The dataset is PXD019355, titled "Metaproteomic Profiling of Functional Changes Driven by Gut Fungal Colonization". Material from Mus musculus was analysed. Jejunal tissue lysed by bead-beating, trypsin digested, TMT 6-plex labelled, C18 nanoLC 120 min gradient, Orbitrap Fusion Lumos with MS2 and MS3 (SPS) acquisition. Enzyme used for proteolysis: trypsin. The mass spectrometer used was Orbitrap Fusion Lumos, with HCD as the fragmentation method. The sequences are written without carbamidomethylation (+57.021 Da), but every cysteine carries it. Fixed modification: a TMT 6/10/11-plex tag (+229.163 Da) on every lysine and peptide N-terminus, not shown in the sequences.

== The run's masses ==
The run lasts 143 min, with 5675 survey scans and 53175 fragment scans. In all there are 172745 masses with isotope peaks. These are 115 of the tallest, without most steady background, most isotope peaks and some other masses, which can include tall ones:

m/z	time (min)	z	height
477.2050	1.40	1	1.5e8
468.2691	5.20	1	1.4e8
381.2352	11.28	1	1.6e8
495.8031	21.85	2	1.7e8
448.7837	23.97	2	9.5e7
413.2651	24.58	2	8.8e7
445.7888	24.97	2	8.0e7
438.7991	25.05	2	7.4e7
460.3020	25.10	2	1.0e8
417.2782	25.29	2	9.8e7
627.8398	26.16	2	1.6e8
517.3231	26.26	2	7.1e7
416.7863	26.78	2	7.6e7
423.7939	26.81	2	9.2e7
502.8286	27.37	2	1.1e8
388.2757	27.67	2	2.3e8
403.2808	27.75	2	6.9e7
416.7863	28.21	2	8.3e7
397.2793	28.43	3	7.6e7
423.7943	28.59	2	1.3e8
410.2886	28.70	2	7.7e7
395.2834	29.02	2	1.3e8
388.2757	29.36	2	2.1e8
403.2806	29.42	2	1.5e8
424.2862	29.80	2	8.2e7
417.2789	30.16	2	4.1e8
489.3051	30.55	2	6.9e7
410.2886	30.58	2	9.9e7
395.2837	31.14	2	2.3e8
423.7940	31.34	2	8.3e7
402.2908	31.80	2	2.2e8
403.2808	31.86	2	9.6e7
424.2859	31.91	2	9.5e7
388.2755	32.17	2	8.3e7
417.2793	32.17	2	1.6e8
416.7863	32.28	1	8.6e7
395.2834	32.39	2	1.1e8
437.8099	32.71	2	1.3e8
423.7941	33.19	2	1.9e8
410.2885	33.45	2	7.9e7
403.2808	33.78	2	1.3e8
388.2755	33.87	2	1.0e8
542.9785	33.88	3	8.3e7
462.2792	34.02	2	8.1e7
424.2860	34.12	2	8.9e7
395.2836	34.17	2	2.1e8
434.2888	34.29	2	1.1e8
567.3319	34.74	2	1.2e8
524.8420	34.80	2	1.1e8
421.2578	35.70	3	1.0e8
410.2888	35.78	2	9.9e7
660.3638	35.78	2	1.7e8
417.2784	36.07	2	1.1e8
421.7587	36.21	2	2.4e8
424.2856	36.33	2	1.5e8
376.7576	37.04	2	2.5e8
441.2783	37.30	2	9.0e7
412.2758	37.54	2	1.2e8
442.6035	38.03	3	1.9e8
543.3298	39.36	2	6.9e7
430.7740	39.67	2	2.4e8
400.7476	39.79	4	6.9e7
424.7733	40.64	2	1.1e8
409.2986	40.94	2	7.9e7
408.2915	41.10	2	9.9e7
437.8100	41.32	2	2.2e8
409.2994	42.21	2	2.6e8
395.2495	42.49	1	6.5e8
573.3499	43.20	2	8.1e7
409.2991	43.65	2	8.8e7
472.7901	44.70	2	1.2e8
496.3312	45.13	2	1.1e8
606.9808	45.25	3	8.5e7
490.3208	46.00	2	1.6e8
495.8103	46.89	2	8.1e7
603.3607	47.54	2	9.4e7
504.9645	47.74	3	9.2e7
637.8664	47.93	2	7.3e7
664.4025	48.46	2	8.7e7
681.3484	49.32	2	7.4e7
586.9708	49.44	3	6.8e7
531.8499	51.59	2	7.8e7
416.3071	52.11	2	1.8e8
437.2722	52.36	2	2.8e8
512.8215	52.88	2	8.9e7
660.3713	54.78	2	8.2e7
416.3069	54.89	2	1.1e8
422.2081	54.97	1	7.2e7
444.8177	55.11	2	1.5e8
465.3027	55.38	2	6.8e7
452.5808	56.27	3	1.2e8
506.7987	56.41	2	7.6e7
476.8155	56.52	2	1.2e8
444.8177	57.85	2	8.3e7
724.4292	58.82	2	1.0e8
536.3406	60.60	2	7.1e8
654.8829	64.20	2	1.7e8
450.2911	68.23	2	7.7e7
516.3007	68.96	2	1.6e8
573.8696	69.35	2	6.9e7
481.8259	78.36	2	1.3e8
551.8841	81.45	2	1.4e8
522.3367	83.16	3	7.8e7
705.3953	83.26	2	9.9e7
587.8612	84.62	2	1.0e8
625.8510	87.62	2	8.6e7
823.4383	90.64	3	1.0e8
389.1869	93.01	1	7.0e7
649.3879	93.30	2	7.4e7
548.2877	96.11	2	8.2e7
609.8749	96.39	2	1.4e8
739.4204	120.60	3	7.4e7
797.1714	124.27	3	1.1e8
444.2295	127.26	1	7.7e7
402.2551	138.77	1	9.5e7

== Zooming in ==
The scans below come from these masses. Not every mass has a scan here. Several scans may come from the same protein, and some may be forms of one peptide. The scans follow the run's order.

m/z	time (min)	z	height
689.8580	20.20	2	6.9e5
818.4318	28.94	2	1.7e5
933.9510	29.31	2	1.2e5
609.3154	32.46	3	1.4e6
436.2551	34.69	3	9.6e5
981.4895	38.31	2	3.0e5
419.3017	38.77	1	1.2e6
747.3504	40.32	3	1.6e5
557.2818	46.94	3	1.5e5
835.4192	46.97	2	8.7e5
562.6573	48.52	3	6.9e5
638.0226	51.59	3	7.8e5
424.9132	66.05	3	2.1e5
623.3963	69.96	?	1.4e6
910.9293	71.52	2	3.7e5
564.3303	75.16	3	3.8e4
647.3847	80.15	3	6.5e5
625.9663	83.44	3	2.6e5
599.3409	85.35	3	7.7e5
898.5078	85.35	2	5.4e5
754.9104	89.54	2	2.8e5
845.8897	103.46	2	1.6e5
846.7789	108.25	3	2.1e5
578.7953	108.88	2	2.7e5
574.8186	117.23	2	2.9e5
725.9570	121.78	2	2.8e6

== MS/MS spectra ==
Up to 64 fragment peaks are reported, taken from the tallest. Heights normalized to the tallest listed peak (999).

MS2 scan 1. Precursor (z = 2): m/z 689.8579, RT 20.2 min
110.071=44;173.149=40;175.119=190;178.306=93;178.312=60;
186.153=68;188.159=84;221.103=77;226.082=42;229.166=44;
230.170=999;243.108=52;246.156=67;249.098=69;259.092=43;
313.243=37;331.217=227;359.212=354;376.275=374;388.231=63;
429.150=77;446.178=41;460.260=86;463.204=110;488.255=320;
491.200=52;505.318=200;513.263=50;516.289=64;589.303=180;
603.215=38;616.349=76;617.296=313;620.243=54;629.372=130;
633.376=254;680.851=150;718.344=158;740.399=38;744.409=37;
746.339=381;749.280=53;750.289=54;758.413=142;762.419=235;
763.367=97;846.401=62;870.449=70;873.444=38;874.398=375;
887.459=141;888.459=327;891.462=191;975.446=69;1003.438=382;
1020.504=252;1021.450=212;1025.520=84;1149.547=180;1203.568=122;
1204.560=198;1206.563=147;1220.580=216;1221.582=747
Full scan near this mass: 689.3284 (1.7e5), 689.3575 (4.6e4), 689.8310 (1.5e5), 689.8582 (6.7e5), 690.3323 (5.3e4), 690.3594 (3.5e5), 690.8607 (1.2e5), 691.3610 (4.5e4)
Fragment annotation:
- intact tag, 230.170
- b(6), 1003.438
- b(4), 746.339
- b(5), 874.398
- y(1), 376.275
- b(1), 359.212
- b(2), 488.255
- b(3), 617.296
- y(3), 633.376
- y(6), 1020.504
- y(4), 762.419
- a(1), 331.217
- y(2), 505.318
- y(5), 891.462
- a(3), 589.303
- a(4), 718.344
- precursor-H2O++, 680.851
- a(2), 460.260
- y(3)-NH3, 616.349
- a(6), 975.446
- a(5), 846.401
- internal EE, 259.092
- y(5)-H2O, 873.444
- y(4)-H2O, 744.409
Proposed peptide: EEEEQEK
Match confidence: confident
Source protein: Caldesmon 1 (Cald1, E9QA15)

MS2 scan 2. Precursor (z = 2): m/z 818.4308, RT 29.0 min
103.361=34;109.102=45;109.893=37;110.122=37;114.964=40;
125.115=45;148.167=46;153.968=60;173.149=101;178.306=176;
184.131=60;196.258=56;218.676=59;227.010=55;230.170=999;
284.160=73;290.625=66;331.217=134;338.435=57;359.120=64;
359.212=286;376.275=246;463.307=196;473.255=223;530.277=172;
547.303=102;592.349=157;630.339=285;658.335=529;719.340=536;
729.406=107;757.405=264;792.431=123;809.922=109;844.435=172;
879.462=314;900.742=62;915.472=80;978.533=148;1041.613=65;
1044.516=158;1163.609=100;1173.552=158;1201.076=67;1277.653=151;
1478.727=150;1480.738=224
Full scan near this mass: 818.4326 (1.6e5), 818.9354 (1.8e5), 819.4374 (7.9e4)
Fragment annotation:
- intact tag, 230.170
- b(4), 658.335
- y(6), 879.462
- b(1), 359.212
- a(4), 630.339
- b(5), 757.405
- y(1), 376.275
- b(2), 473.255
- y(2), 463.307
- b(3), 530.277
- b(6), 844.435
- b(8), 1044.516
- b(9), 1173.552
- y(3), 592.349
- y(10), 1277.653
- y(7), 978.533
- a(1), 331.217
- y(5), 792.431
- precursor-NH3++, 809.922
- a(5), 729.406
- y(9), 1163.609
- b(7), 915.472
Proposed peptide: ENGQVSAEESK
Match confidence: confident
Source protein: Caldesmon 1 (Cald1, E9QA15)

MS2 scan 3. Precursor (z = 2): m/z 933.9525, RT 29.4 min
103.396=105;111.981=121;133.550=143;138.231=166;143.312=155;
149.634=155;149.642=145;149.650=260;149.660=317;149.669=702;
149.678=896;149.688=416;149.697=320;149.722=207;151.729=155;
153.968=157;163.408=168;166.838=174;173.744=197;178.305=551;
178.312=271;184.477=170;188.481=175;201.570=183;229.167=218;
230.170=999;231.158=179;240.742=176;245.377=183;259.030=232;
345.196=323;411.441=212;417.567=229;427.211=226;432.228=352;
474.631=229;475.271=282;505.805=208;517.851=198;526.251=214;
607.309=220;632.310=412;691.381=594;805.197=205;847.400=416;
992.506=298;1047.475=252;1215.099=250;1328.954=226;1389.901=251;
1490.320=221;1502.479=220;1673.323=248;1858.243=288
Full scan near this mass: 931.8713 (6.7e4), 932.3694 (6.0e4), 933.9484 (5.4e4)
Fragment annotation:
- intact tag, 230.170
- y(4), 691.381
- b(4), 632.310
- b(2), 432.228
- b(1), 345.196
- y(7), 992.506
- a(3), 475.271
- b(8), 1047.475
Proposed peptide: DSAENETAEGEEK
Match confidence: confident
Source protein: Caldesmon 1 (Cald1, E9QA15)

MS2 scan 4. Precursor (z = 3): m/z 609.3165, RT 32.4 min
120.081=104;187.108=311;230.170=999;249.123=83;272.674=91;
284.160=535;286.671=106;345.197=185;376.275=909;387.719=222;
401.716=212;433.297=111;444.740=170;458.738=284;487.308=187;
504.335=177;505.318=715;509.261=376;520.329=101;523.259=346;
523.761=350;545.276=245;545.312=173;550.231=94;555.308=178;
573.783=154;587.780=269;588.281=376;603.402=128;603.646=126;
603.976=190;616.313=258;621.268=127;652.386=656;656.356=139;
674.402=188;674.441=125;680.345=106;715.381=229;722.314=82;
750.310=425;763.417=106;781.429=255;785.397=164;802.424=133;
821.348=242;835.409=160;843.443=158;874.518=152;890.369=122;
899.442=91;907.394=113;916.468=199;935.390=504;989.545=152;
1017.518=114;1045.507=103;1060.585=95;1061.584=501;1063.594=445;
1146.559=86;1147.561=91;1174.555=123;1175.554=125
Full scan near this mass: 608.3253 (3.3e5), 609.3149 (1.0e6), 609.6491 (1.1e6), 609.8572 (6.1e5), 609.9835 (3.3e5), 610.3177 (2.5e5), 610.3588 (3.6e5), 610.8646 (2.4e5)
Fragment annotation:
- intact tag, 230.170
- y(1), 376.275
- y(2), 505.318
- y(3), 652.386
- b(8)++ isotope, 588.281
- b(7)++ isotope, 523.761
- b(7)++, 523.259
- b(6)++, 458.738
- b(8)++, 587.780
- y(4), 781.429
- b(5)++, 401.716
- b(6), 916.468
- precursor-NH3+++ isotope, 603.976
- y(2)-H2O, 487.308
- b(3)-NH3, 555.308
- b(5)-NH3, 785.397
- b(4)-NH3, 656.356
- b(5), 802.424
- precursor-NH3+++, 603.646
- b(8) isotope, 1175.554
- b(8), 1174.555
- a(7), 1017.518
- b(3)++, 286.671
- y(4)-H2O, 763.417
- immonium F, 120.081
- b(7), 1045.507
- b(6)-NH3, 899.442
- a(8) isotope, 1147.561
- a(8), 1146.559
Proposed peptide: RGETENEEFEK
Match confidence: confident
Source protein: Caldesmon 1 (Cald1, E9QA15)

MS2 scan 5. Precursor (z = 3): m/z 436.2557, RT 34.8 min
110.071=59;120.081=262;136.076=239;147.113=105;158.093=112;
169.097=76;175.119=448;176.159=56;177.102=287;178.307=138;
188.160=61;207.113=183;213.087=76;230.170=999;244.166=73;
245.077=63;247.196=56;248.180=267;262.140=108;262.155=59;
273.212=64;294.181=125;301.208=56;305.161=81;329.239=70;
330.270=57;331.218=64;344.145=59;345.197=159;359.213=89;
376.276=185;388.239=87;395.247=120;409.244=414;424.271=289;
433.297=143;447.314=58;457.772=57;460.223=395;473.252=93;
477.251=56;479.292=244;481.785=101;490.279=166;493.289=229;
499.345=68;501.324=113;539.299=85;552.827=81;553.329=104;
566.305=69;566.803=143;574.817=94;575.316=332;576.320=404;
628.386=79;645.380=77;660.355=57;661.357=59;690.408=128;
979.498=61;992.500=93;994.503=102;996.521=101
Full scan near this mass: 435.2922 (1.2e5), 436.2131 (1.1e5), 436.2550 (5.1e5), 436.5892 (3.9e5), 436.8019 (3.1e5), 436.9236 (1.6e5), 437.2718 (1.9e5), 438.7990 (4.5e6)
Fragment annotation:
- intact tag, 230.170
- y(1), 175.119
- b(3)++, 409.244
- b(2), 460.223
- y(5)++, 424.271
- immonium F, 120.081
- b(5)++, 493.289
- y(4), 490.279
- b(1), 345.197
- y(1)-NH3, 158.093
- y(6)++, 481.785
- y(4)-NH3, 473.252
- y(2)-NH3, 305.161
- b(4)++, 457.772
Proposed peptide: DDKPAFR
Match confidence: confident
Source protein: Caldesmon 1 (Cald1, E9QA15)

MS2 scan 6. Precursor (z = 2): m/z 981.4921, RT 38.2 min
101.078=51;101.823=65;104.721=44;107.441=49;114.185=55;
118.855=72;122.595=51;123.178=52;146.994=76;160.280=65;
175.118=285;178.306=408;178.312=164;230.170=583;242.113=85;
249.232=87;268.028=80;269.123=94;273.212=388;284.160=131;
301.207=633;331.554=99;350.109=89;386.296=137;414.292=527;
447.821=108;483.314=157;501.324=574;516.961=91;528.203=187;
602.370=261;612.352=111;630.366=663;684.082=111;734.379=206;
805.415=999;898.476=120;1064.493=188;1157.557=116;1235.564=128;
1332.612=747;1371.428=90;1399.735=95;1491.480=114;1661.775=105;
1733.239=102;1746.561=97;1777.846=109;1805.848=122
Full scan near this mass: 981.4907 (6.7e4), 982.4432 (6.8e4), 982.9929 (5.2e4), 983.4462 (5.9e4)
Fragment annotation:
- y(9), 805.415
- y(15), 1332.612
- b(4), 630.366
- b(1), 301.207
- intact tag, 230.170
- b(3), 501.324
- b(2), 414.292
- a(1), 273.212
- y(1), 175.118
- a(4), 602.370
- y(8), 734.379
- y(12), 1064.493
- internal PGNGSD, 528.203
- b(3)-H2O, 483.314
- a(2), 386.296
- y(14), 1235.564
- b(7), 898.476
- b(10), 1157.557
- b(4)-H2O, 612.352
- y(18), 1661.775
- internal PGN, 269.123
Proposed peptide: ALSEPGNGSDAGAASTTAR
Match confidence: confident
Source protein: Short-chain specific acyl-CoA dehydrogenase, mitochondrial (Acads, Q07417)

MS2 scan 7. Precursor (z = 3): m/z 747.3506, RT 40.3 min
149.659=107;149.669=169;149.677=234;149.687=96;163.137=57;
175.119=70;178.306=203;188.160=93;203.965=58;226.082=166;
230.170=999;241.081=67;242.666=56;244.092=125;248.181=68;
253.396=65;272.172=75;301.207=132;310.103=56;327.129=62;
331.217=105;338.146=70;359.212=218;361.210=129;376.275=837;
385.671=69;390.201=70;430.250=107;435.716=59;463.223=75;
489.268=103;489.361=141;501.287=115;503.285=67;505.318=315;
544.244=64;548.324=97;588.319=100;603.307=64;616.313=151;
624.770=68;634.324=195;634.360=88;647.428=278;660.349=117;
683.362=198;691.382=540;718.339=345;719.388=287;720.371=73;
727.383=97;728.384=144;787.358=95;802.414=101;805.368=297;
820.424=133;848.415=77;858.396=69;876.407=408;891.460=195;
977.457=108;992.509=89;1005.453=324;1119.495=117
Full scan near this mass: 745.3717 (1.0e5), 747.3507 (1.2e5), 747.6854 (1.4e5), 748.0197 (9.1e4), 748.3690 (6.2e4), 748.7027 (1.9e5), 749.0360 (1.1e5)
Against scan 3, this peptide measures about 373.14 Da heavier. Recurring here: scan 3's y(4) and y(7). Moved by the same mass: that scan's b(1) to 718.339 (b(4) here), b(2) to 805.368 (b(5) here), b(4) to 1005.453 (b(7) here).
Fragment annotation:
- intact tag, 230.170
- y(1), 376.275
- y(4), 691.382
- b(6), 876.407
- b(4), 718.339
- b(7), 1005.453
- y(2), 505.318
- b(5), 805.368
- y(6), 891.460
- internal EN-H2O, 226.082
- y(5), 820.424
- b(1), 361.210
- internal EN, 244.092
- b(8), 1119.495
- a(7), 977.457
- b(2), 489.268
- y(5)-H2O, 802.414
- b(5)-H2O, 787.358
- y(7), 992.509
- y(3), 634.360
- a(6), 848.415
- b(6)-H2O, 858.396
- b(3), 603.307
Proposed peptide: MQNDSAENETAEGEEK
Match confidence: confident
Source protein: Caldesmon 1 (Cald1, E9QA15)

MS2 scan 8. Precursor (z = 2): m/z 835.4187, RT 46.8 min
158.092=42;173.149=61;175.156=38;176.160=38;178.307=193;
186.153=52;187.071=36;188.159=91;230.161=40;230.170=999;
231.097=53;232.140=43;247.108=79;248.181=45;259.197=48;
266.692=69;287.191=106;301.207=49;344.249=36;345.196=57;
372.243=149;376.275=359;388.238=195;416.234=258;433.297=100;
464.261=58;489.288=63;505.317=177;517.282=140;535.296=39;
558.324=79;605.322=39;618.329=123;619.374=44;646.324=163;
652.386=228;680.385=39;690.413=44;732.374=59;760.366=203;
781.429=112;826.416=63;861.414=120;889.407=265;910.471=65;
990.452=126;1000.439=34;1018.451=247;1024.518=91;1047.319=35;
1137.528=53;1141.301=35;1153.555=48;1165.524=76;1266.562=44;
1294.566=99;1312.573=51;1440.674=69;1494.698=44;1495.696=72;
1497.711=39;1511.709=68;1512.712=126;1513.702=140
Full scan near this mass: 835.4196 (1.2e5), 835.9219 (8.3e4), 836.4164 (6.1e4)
Against scan 4, the neutral mass is about 156.10 Da lighter. The peaks in common include scan 4's y(1), y(2), y(3) and y(4). Moved by the same mass: scan 4's b(5) to 646.324 (b(4) here), b(6) to 760.366 (b(5) here), b(7) to 889.407 (b(6) here), b(8) to 1018.451 (b(7) here).
Fragment annotation:
- intact tag, 230.170
- y(1), 376.275
- b(6), 889.407
- b(2), 416.234
- b(7), 1018.451
- y(3), 652.386
- b(5), 760.366
- a(2), 388.238
- y(2), 505.317
- b(4), 646.324
- b(3), 517.282
- a(7), 990.452
- a(4), 618.329
- a(6), 861.414
- y(4), 781.429
- b(1), 287.191
- b(9), 1294.566
- y(6), 1024.518
- b(8), 1165.524
- y(5), 910.471
- precursor-H2O++, 826.416
- a(3), 489.288
- a(5), 732.374
- a(8), 1137.528
- internal ET, 231.097
- a(1), 259.197
- y(7), 1153.555
- a(9), 1266.562
- b(7)-H2O, 1000.439
Proposed peptide: GETENEEFEK
Match confidence: confident
Source protein: Caldesmon 1 (Cald1, E9QA15)

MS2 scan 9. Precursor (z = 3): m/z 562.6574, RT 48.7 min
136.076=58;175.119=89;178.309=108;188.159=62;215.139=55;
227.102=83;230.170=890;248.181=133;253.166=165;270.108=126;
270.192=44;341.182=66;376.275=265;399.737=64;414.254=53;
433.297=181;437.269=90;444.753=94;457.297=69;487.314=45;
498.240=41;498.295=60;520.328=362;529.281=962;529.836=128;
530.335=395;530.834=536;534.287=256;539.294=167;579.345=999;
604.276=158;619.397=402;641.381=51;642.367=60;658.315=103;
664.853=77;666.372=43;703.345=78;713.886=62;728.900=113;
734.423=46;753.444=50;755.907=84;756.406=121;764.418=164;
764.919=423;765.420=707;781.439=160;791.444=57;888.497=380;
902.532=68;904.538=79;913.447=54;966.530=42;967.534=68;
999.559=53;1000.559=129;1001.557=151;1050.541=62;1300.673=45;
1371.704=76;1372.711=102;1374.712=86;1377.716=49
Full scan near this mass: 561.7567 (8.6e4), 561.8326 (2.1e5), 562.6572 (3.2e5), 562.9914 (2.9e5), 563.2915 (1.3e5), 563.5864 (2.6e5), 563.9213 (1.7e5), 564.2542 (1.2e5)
Fragment annotation:
- y(9)++, 579.345
- b(3), 529.281
- intact tag, 230.170
- y(4), 619.397
- y(7), 888.497
- y(3), 520.328
- y(1), 376.275
- b(8)++, 534.287
- y(2), 433.297
- b(5)-NH3, 781.439
- internal PGD, 270.108
- y(7)++, 444.753
- b(5)++, 399.737
- b(8)-NH3, 1050.541
- b(4), 642.367
- y(6), 791.444
- b(2), 414.254
- y(5), 734.423
Proposed peptide: PSDLRPGDVSGK
Match confidence: confident
Source protein: Caldesmon 1 (Cald1, E9QA15)

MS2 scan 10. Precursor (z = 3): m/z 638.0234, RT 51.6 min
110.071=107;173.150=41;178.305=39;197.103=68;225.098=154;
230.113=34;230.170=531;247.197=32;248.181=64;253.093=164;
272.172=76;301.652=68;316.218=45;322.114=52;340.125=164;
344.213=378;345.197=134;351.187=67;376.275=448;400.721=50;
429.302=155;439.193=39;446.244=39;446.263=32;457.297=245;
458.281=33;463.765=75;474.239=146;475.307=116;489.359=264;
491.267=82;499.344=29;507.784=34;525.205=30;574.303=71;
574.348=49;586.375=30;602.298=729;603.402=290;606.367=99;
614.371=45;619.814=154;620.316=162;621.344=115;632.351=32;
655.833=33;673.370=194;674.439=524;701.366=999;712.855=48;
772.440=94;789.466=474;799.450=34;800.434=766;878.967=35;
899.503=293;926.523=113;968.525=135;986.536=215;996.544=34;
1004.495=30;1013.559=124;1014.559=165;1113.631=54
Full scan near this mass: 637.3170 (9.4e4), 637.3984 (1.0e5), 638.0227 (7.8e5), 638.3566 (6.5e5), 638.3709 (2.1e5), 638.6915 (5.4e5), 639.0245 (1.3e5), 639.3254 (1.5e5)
Fragment annotation:
- b(4), 701.366
- b(5), 800.434
- b(3), 602.298
- intact tag, 230.170
- y(4), 674.439
- y(5), 789.466
- y(1), 376.275
- b(6), 899.503
- y(3), 603.402
- y(2), 489.359
- b(7), 986.536
- a(4), 673.370
- internal HD, 253.093
- internal SHD, 340.125
- b(9)++ isotope, 620.316
- b(9)++, 619.814
- internal SH, 225.098
- b(2), 474.239
- b(7)-H2O, 968.525
- b(1), 345.197
- y(7), 1013.559
- y(6), 926.523
- immonium H, 110.071
- y(5)-NH3, 772.440
- y(6)++, 463.765
- a(3), 574.303
- internal SH-CO, 197.103
- internal SHD-H2O, 322.114
- internal VSHD, 439.193
- a(2), 446.244
- precursor-NH3+++, 632.351
- y(3)-NH3, 586.375
Proposed peptide: DEQVVVSHDANLK
Match confidence: confident
Source protein: Lysophospholipase D GDPD1 (Gdpd1, Q9CRY7)

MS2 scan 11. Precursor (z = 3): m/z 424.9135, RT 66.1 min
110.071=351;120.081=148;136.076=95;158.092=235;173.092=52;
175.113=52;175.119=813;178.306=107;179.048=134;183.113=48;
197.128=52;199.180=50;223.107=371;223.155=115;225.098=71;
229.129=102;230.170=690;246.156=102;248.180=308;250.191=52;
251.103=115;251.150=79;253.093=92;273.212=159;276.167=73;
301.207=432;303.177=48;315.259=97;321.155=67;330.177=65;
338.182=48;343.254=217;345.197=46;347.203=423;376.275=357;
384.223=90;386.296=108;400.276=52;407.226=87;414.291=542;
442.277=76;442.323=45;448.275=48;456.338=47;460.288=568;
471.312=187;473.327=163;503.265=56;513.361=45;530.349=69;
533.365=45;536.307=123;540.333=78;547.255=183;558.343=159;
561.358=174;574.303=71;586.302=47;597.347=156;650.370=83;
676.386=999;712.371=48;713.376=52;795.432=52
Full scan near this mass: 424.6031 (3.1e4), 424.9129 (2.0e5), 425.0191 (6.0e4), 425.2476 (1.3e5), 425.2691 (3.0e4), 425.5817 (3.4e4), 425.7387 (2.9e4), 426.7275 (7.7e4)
Fragment annotation:
- b(4), 676.386
- y(1), 175.119
- intact tag, 230.170
- y(4), 460.288
- b(2), 414.291
- b(1), 301.207
- y(3), 347.203
- immonium H, 110.071
- y(1)-NH3, 158.092
- b(3), 561.358
- a(1), 273.212
- y(5), 597.347
- immonium F, 120.081
- internal HL-CO, 223.155
- a(2), 386.296
- y(2), 246.156
- y(2)-NH3, 229.129
- internal DH, 253.093
- b(5)++, 407.226
- internal HL, 251.150
- y(4)-H2O, 442.277
- internal DH-CO, 225.098
- y(3)-NH3, 330.177
- b(5)-H2O, 795.432
- internal TA, 173.092
- y(6), 712.371
- a(3), 533.365
Proposed peptide: ALFDHLTAR
Match confidence: confident
Source protein: Lysophospholipase D GDPD1 (Gdpd1, Q9CRY7)

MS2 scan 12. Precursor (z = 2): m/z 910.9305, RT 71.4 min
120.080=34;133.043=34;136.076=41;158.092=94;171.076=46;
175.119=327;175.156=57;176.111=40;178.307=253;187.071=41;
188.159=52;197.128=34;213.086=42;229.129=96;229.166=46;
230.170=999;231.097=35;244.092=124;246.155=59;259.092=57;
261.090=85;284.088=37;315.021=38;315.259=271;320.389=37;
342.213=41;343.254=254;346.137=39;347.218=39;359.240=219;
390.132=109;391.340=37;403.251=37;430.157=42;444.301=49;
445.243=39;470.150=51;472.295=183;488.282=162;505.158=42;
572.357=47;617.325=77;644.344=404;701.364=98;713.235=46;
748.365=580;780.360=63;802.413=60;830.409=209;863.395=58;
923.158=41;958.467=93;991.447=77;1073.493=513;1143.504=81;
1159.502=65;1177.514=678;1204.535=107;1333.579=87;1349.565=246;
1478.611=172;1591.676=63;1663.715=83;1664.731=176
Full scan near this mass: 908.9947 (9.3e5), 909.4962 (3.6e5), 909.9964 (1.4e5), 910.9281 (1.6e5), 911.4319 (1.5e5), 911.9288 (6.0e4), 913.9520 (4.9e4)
Fragment annotation:
- intact tag, 230.170
- y(10), 1177.514
- y(6), 748.365
- b(8), 1073.493
- b(4), 644.344
- y(1), 175.119
- a(1), 315.259
- b(1), 343.254
- y(12), 1349.565
- y(3), 359.240
- b(6), 830.409
- b(2), 472.295
- y(13), 1478.611
- y(4), 488.282
- internal QD, 244.092
- internal MEE, 390.132
- b(9), 1204.535
- b(5), 701.364
- y(2)-NH3, 229.129
- y(1)-NH3, 158.092
- b(7), 958.467
- b(10), 1333.579
- internal ME, 261.090
- y(8), 991.447
- y(5), 617.325
- y(10)-H2O, 1159.502
- a(6), 802.413
- y(2), 246.155
- y(7), 863.395
- internal EE, 259.092
- a(2), 444.301
- internal DMEE, 505.158
- internal DGEQ, 430.157
- internal EG, 187.071
- y(3)-NH3, 342.213
- internal EE-CO, 231.097
Proposed peptide: IEGDGEQDMEEIAR
Match confidence: confident
Source protein: Caldesmon 1 (Cald1, E9QA15)

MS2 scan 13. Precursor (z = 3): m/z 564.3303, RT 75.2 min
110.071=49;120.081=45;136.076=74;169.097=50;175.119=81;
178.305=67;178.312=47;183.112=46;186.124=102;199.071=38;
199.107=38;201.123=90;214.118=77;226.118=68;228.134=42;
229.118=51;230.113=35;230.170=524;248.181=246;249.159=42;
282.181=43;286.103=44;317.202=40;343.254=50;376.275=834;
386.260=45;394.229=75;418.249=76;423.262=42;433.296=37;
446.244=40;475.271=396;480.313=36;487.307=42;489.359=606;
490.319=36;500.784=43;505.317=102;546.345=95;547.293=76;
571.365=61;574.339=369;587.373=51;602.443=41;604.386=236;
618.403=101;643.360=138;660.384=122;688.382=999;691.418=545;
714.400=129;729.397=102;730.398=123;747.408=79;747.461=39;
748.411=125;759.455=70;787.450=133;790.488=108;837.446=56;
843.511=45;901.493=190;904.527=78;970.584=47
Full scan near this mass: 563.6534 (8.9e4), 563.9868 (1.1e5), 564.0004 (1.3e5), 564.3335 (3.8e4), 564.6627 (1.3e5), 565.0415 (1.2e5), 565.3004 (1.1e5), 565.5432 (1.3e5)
Fragment annotation:
- b(5), 688.382
- y(1), 376.275
- y(2), 489.359
- y(4), 691.418
- intact tag, 230.170
- b(3), 475.271
- b(4), 574.339
- y(3), 604.386
- b(7), 901.493
- b(6), 787.450
- a(5), 660.384
- y(5), 790.488
- internal VN-CO, 186.124
- a(4), 546.345
- internal DL-CO, 201.123
- y(6), 904.527
- internal VN, 214.118
- b(2), 418.249
- a(6), 759.455
- internal DL, 229.118
- b(1), 317.202
Proposed peptide: STGVNVNVSDLK
Match confidence: confident
Source protein: Lysophospholipase D GDPD1 (Gdpd1, Q9CRY7)

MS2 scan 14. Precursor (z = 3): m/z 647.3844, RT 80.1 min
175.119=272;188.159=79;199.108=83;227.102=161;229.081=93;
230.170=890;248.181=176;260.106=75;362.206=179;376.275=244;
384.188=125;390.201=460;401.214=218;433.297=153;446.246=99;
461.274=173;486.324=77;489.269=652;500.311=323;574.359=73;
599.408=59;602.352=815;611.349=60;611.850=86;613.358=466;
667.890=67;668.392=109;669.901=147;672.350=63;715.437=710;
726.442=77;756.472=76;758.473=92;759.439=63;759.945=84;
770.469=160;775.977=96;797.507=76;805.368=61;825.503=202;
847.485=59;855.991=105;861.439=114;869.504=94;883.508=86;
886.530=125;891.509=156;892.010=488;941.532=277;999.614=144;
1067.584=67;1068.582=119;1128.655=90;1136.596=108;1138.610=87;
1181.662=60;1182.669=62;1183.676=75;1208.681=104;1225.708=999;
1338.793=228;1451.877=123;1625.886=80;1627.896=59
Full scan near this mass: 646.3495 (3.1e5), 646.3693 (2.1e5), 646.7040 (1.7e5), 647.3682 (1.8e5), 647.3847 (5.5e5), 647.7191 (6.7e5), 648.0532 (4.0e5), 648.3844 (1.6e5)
Fragment annotation:
- y(8), 1225.708
- intact tag, 230.170
- b(3), 602.352
- b(4), 715.437
- b(2), 489.269
- y(8)++, 613.358
- b(1), 390.201
- y(6)++, 500.311
- b(6), 941.532
- y(1), 175.119
- y(9), 1338.793
- y(3), 401.214
- internal PEIQK, 825.503
- a(1), 362.206
- a(2), 461.274
- internal PE, 227.102
- b(9)++, 770.469
- y(9)++, 669.901
- y(6), 999.614
- y(3)-NH3, 384.188
- y(5), 886.530
- y(10), 1451.877
- y(8)-NH3, 1208.681
- y(11)++, 775.977
- y(5)-NH3, 869.504
- y(4), 758.473
- y(7), 1128.655
- internal PE-CO, 199.108
- internal QK, 486.324
- y(10)++, 726.442
- b(8) isotope, 1183.676
- a(3), 574.359
- b(8), 1182.669
- internal IQK, 599.408
Proposed peptide: CVILPEIQKPER
Match confidence: confident
Source protein: Protein transport protein Sec61 subunit alpha isoform 1 (Sec61a1, P61620)

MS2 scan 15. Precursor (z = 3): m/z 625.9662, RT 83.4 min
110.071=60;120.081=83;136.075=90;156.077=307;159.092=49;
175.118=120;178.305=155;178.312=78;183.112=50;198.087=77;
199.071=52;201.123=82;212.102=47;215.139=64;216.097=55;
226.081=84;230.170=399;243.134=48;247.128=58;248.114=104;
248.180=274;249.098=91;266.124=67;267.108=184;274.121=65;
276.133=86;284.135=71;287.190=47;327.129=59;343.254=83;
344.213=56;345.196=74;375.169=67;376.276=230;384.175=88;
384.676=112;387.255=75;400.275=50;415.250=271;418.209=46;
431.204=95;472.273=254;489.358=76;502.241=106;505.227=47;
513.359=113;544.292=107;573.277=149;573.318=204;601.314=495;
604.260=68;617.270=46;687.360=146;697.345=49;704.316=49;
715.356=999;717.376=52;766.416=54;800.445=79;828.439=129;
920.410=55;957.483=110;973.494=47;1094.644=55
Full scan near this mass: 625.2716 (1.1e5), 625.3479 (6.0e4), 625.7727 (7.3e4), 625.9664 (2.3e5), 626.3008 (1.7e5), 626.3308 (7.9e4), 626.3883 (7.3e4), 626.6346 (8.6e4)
Fragment annotation:
- b(6), 715.356
- b(5), 601.314
- intact tag, 230.170
- y(1), 156.077
- b(3), 415.250
- b(4), 472.273
- a(5), 573.318
- y(2)-NH3, 267.108
- y(5), 573.277
- a(6), 687.360
- b(7), 828.439
- b(8), 957.483
- y(4), 502.241
- y(3), 431.204
- internal FQ, 276.133
- immonium F, 120.081
- a(7), 800.445
- internal NT-H2O, 198.087
- a(3), 387.255
- y(2), 284.135
- internal TMAA, 375.169
- y(2)-H2O, 266.124
- internal MAA, 274.121
- internal LE-CO, 215.139
- immonium H, 110.071
- b(2), 344.213
- internal NT, 216.097
- b(6)-H2O, 697.345
- y(6), 704.316
- internal LE, 243.134
- b(1), 287.190
- internal AAFQ, 418.209
Proposed peptide: GGAGENLENTMAAFQH
Match confidence: confident
Source protein: Lysophospholipase D GDPD1 (Gdpd1, Q9CRY7)

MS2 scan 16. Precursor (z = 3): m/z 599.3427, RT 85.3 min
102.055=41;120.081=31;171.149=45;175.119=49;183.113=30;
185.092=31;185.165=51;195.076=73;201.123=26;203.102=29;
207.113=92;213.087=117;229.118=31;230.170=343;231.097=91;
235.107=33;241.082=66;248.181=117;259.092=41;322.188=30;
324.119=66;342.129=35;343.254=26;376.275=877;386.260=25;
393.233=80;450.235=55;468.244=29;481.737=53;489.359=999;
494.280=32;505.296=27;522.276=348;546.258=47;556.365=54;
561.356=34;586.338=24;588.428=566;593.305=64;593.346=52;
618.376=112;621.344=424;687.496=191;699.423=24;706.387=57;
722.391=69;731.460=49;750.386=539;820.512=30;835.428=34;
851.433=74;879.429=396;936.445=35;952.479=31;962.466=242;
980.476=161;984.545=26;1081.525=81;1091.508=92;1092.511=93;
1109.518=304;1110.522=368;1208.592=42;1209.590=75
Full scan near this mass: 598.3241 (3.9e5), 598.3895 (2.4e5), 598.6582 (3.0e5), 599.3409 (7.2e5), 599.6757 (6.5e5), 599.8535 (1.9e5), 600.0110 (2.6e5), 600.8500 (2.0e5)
Fragment annotation:
- y(2), 489.359
- y(1), 376.275
- y(3), 588.428
- b(4), 750.386
- b(3), 621.344
- b(5), 879.429
- b(7) isotope, 1110.522
- b(2), 522.276
- intact tag, 230.170
- b(7), 1109.518
- b(6)-H2O, 962.466
- y(4), 687.496
- b(6), 980.476
- internal ET-H2O, 213.087
- b(7)-H2O isotope, 1092.511
- b(7)-H2O, 1091.508
- internal ET, 231.097
- a(7), 1081.525
- b(1), 393.233
- a(5), 851.433
- a(4), 722.391
- internal EE-H2O, 241.082
- b(8), 1208.592
- internal EE, 259.092
- immonium E, 102.055
- a(2), 494.280
- internal EV, 229.118
- a(6), 952.479
- internal ET-CO, 203.102
- internal EV-CO, 201.123
Proposed peptide: YEVEETEVVIK
Match confidence: confident
Source protein: Caldesmon 1 (Cald1, E9QA15)

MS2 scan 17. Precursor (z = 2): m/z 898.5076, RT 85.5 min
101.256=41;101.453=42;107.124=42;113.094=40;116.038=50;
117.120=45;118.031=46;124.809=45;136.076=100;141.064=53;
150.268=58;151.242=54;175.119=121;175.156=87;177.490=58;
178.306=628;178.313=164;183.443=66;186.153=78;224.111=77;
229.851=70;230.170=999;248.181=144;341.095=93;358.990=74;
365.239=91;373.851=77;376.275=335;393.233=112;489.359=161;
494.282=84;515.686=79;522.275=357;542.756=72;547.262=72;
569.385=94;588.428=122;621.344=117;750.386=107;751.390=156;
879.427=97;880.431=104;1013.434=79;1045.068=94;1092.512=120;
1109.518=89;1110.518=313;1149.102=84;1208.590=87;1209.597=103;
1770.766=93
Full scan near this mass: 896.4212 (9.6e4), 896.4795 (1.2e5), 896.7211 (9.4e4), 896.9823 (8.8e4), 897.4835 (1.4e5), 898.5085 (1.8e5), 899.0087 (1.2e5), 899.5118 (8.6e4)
The same neutral mass as scan 16, in a different charge state and at about the same time. The peaks in common include that scan's b(3), b(4), b(5), b(7), b(8), y(1), y(2) and y(3).
Fragment annotation:
- intact tag, 230.170
- b(2), 522.275
- y(1), 376.275
- y(2), 489.359
- y(3), 588.428
- b(3), 621.344
- b(1), 393.233
- b(4), 750.386
- b(5) isotope, 880.431
- b(8) isotope, 1209.597
- immonium Y, 136.076
- b(5), 879.427
- a(1), 365.239
- b(7), 1109.518
- b(8), 1208.590
- a(2), 494.282
Proposed peptide: YEVEETEVVIK
Match confidence: confident
Source protein: Caldesmon 1 (Cald1, E9QA15)

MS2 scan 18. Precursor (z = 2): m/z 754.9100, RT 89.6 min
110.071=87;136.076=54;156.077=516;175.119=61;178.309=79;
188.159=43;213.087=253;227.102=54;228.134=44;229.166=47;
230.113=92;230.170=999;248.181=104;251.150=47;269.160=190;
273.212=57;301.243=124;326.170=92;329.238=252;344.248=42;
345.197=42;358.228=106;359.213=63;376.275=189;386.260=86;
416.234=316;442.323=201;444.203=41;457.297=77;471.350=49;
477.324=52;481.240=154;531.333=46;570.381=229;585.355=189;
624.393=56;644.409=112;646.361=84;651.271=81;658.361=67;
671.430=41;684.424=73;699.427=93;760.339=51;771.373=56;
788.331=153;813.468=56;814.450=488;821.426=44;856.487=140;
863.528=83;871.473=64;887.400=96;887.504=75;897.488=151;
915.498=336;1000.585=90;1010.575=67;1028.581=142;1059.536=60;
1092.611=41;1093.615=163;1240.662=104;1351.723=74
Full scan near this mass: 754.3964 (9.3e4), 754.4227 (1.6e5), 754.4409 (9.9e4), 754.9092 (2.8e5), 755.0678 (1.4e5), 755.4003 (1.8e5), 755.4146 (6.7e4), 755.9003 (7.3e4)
Fragment annotation:
- intact tag, 230.170
- y(1), 156.077
- b(5), 814.450
- b(6), 915.498
- b(1), 329.238
- b(3), 570.381
- b(2), 442.323
- y(2), 269.160
- y(4), 481.240
- b(6)-H2O, 897.488
- b(7), 1028.581
- a(1), 301.243
- b(9), 1240.662
- b(4), 699.427
- internal LPD, 326.170
- a(7), 1000.585
- immonium H, 110.071
- a(6), 887.504
- b(7)-H2O, 1010.575
- y(2)-H2O, 251.150
- a(4), 671.430
Proposed peptide: VLQEDTLPDLH
Match confidence: confident
Source protein: Basigin (Bsg, P18572)

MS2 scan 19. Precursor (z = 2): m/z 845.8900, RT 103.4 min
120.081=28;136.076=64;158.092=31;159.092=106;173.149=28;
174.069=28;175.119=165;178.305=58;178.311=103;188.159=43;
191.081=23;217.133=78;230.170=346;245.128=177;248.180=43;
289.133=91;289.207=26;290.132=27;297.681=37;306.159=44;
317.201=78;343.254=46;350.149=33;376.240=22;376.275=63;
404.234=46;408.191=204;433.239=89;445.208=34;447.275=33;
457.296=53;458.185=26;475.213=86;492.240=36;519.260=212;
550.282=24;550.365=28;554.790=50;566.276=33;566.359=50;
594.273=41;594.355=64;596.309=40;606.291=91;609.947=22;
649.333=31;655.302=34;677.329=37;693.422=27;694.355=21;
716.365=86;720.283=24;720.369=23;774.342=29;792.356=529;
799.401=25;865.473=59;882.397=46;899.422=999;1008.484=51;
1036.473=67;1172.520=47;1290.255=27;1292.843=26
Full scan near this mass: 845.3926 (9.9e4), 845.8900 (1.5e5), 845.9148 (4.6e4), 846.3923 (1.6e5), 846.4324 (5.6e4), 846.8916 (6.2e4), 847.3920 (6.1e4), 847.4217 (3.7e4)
Fragment annotation:
- y(6), 899.422
- b(6), 792.356
- intact tag, 230.170
- b(3), 519.260
- internal PFY, 408.191
- internal PF, 245.128
- y(1), 175.119
- immonium W, 159.092
- b(4), 606.291
- y(2)-NH3, 289.133
- y(3)-NH3, 475.213
- b(1), 317.201
- internal PF-CO, 217.133
- b(8), 1036.473
- immonium Y, 136.076
- a(8), 1008.484
- y(9), 1172.520
- b(2), 404.234
- y(6)-NH3, 882.397
- y(2), 306.159
- internal PFYW, 594.273
- b(5), 677.329
- y(3), 492.240
- y(4), 655.302
- internal YW, 350.149
- a(5), 649.333
- y(1)-NH3, 158.092
- b(6)-H2O, 774.342
- immonium F, 120.081
- a(1), 289.207
- a(2), 376.240
Proposed peptide: SSDSADPFYWMR
Match confidence: confident
Source protein: Protein transport protein Sec61 subunit alpha isoform 1 (Sec61a1, P61620) (or a close relative)

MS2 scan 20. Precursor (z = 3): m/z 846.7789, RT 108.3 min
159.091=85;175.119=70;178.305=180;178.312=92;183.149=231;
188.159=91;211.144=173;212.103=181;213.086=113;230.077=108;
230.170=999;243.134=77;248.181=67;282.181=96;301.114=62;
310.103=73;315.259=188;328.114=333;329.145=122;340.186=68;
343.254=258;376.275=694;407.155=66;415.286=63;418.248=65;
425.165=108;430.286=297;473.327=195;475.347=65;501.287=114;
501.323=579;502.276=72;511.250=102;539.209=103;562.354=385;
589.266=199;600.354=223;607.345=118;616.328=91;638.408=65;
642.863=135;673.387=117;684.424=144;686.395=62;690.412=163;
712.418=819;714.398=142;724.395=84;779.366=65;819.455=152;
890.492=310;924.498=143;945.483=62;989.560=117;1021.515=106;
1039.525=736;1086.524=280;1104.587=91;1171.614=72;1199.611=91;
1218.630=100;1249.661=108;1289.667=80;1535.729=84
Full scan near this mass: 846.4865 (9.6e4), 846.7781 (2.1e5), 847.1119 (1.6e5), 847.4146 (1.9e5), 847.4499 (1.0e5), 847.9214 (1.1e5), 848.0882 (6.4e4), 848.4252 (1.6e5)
Fragment annotation:
- intact tag, 230.170
- b(5), 712.418
- b(8), 1039.525
- y(1), 376.275
- b(3), 501.323
- y(2), 562.354
- internal PDD, 328.114
- y(5), 890.492
- b(2), 430.286
- b(1), 343.254
- internal PL-CO, 183.149
- a(3), 473.327
- a(1), 315.259
- internal PN, 212.103
- internal PL, 211.144
- y(3), 690.412
- y(4), 819.455
- a(5), 684.424
- b(7), 924.498
- internal NDV, 329.145
- y(6), 989.560
- y(3)-NH3, 673.387
- internal PD, 213.086
- internal PDDP, 425.165
- internal ND, 230.077
- b(10), 1249.661
- b(8)-H2O, 1021.515
- internal PNPDD, 539.209
- internal PLAND, 511.250
- y(8), 1218.630
- internal PLA, 282.181
- y(7), 1104.587
- immonium W, 159.091
- y(9), 1289.667
- internal AND, 301.114
Proposed peptide: LSAPNPDDPLANDVAEQWK
Match confidence: confident
Source protein: Ubiquitin-conjugating enzyme E2 N (Ube2n, P61089)

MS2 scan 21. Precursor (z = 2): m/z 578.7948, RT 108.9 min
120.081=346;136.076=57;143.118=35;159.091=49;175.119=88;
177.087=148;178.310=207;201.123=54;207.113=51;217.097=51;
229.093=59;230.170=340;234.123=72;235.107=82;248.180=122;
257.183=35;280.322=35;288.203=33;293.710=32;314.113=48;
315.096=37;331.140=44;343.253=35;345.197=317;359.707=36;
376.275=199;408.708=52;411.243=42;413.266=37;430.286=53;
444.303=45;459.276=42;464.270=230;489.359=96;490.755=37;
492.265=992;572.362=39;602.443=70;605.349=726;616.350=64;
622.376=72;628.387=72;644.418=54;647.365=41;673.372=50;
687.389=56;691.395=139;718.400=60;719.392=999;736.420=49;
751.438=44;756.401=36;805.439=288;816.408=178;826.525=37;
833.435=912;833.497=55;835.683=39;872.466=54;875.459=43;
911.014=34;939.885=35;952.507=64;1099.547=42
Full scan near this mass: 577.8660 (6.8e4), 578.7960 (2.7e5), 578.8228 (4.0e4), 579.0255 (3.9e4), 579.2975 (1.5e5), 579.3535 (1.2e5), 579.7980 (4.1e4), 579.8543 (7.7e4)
Fragment annotation:
- b(4), 719.392
- b(2), 492.265
- b(5), 833.435
- b(3), 605.349
- immonium F, 120.081
- intact tag, 230.170
- b(1), 345.197
- a(5), 805.439
- a(2), 464.270
- b(5)-NH3, 816.408
- y(2), 177.087
- a(4), 691.395
- internal FS, 235.107
- internal NN, 229.093
- internal FS-H2O, 217.097
- internal FS-CO, 207.113
Proposed peptide: DFLNNFSA
Match confidence: fairly confident
Source protein: Lysophospholipase D GDPD1 (Gdpd1, Q9CRY7)

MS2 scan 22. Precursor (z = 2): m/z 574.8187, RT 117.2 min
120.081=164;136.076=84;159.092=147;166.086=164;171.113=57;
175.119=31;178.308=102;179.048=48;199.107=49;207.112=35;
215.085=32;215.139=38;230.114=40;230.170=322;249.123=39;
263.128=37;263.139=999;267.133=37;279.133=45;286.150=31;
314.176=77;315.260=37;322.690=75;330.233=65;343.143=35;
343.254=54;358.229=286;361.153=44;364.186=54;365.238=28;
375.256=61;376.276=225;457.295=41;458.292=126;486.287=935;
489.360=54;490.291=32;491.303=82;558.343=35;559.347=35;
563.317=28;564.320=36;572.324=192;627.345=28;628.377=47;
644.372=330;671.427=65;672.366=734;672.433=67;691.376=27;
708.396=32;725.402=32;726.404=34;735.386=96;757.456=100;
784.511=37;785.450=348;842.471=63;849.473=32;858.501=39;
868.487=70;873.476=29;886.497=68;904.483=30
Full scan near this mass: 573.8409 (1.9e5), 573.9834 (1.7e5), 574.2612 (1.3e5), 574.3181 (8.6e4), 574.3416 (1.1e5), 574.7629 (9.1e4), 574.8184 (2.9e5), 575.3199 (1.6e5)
Fragment annotation:
- y(2), 263.139
- b(2), 486.287
- b(3), 672.366
- b(4), 785.450
- a(3), 644.372
- intact tag, 230.170
- b(1), 358.229
- immonium F, 120.081
- y(1), 166.086
- immonium W, 159.092
- a(2), 458.292
- a(4), 757.456
- b(5)-H2O, 868.487
- b(5), 886.497
- a(1), 330.233
- internal TP-CO, 171.113
- y(3), 364.186
- internal TP, 199.107
- a(5), 858.501
- internal IT, 215.139
Proposed peptide: QQWITPF
Match confidence: confident
Source protein: Short-chain specific acyl-CoA dehydrogenase, mitochondrial (Acads, Q07417)

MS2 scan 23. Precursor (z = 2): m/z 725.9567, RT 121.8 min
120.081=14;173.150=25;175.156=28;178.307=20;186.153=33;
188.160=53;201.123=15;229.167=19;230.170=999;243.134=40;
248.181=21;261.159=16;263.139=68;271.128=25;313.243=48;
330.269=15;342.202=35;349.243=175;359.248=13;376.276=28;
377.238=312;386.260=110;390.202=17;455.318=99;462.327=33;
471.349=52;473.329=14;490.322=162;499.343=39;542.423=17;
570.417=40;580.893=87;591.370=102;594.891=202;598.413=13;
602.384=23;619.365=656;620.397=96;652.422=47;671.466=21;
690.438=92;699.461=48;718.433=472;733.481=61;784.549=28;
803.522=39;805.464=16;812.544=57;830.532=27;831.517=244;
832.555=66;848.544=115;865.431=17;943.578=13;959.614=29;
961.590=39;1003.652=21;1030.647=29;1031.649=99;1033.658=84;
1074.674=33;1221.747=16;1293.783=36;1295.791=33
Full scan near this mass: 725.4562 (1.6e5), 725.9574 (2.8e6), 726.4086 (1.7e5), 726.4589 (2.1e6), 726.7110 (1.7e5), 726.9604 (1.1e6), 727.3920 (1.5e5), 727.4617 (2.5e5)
Fragment annotation:
- intact tag, 230.170
- b(3), 619.365
- b(4), 718.433
- b(1), 377.238
- b(5), 831.517
- b(6)++, 594.891
- a(1), 349.243
- b(2), 490.322
- a(3), 591.370
- internal KP, 455.318
- y(3), 620.397
- a(4), 690.438
- y(2), 263.139
- y(5), 832.555
- y(4), 733.481
- internal IK, 471.349
- internal EVIK, 699.461
- internal LE, 243.134
- internal VIK, 570.417
- a(5), 803.522
- y(6), 961.590
- internal LEV, 342.202
- a(2), 462.327
- y(7), 1074.674
- y(3)-H2O, 602.384
- immonium F, 120.081
- y(6)-H2O, 943.578
Proposed peptide: FLEVIKPF
Match confidence: confident
Source protein: Protein transport protein Sec61 subunit alpha isoform 1 (Sec61a1, P61620) (or a close relative)

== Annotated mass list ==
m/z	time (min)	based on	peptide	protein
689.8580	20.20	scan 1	EEEEQEK	Cald1
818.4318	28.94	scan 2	ENGQVSAEESK	Cald1
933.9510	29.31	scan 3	DSAENETAEGEEK	Cald1
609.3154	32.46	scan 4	RGETENEEFEK	Cald1
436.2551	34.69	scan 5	DDKPAFR	Cald1
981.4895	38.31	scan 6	ALSEPGNGSDAGAASTTAR	Acads
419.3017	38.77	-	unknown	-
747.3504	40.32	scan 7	MQNDSAENETAEGEEK	Cald1
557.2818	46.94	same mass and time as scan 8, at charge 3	GETENEEFEK	Cald1
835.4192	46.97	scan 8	GETENEEFEK	Cald1
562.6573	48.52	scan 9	PSDLRPGDVSGK	Cald1
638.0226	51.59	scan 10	DEQVVVSHDANLK	Gdpd1
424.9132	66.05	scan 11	ALFDHLTAR	Gdpd1
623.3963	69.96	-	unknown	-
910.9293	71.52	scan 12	IEGDGEQDMEEIAR	Cald1
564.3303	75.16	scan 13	STGVNVNVSDLK	Gdpd1
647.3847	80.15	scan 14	CVILPEIQKPER	Sec61a1
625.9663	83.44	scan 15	GGAGENLENTMAAFQH	Gdpd1
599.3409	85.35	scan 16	YEVEETEVVIK	Cald1
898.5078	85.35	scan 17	YEVEETEVVIK	Cald1
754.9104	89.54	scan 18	VLQEDTLPDLH	Bsg
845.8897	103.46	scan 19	SSDSADPFYWMR	Sec61a1 (or a close relative)
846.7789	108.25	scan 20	LSAPNPDDPLANDVAEQWK	Ube2n
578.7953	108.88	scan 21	DFLNNFSA	Gdpd1
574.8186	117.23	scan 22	QQWITPF	Acads
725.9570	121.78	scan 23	FLEVIKPF	Sec61a1 (or a close relative)

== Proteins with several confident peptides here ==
- Scans 1, 2, 3, 4, 5, 7, 8, 9, 12, 16 and 17: 10 peptides of Caldesmon 1 (Cald1, E9QA15). These scans cover residues 137-152, 160-170, 189-195, 227-251, 430-436, 519-529 and 739-750 of its 768 residues.
- Scans 6 and 22: 2 peptides of Short-chain specific acyl-CoA dehydrogenase, mitochondrial (Acads, Q07417). These scans cover residues 137-143 and 153-171 of its 412 residues.
- Scans 10, 11, 13, 15 and 21: 5 peptides of Lysophospholipase D GDPD1 (Gdpd1, Q9CRY7). These scans cover residues 47-62, 80-92, 94-105, 263-271 and 307-314 of its 314 residues.
- Scans 14, 19 and 23: 3 peptides of Protein transport protein Sec61 subunit alpha isoform 1 (Sec61a1, P61620). These scans cover residues 5-24 and 55-66 of its 476 residues. 2 of the peptides could also come from a close relative.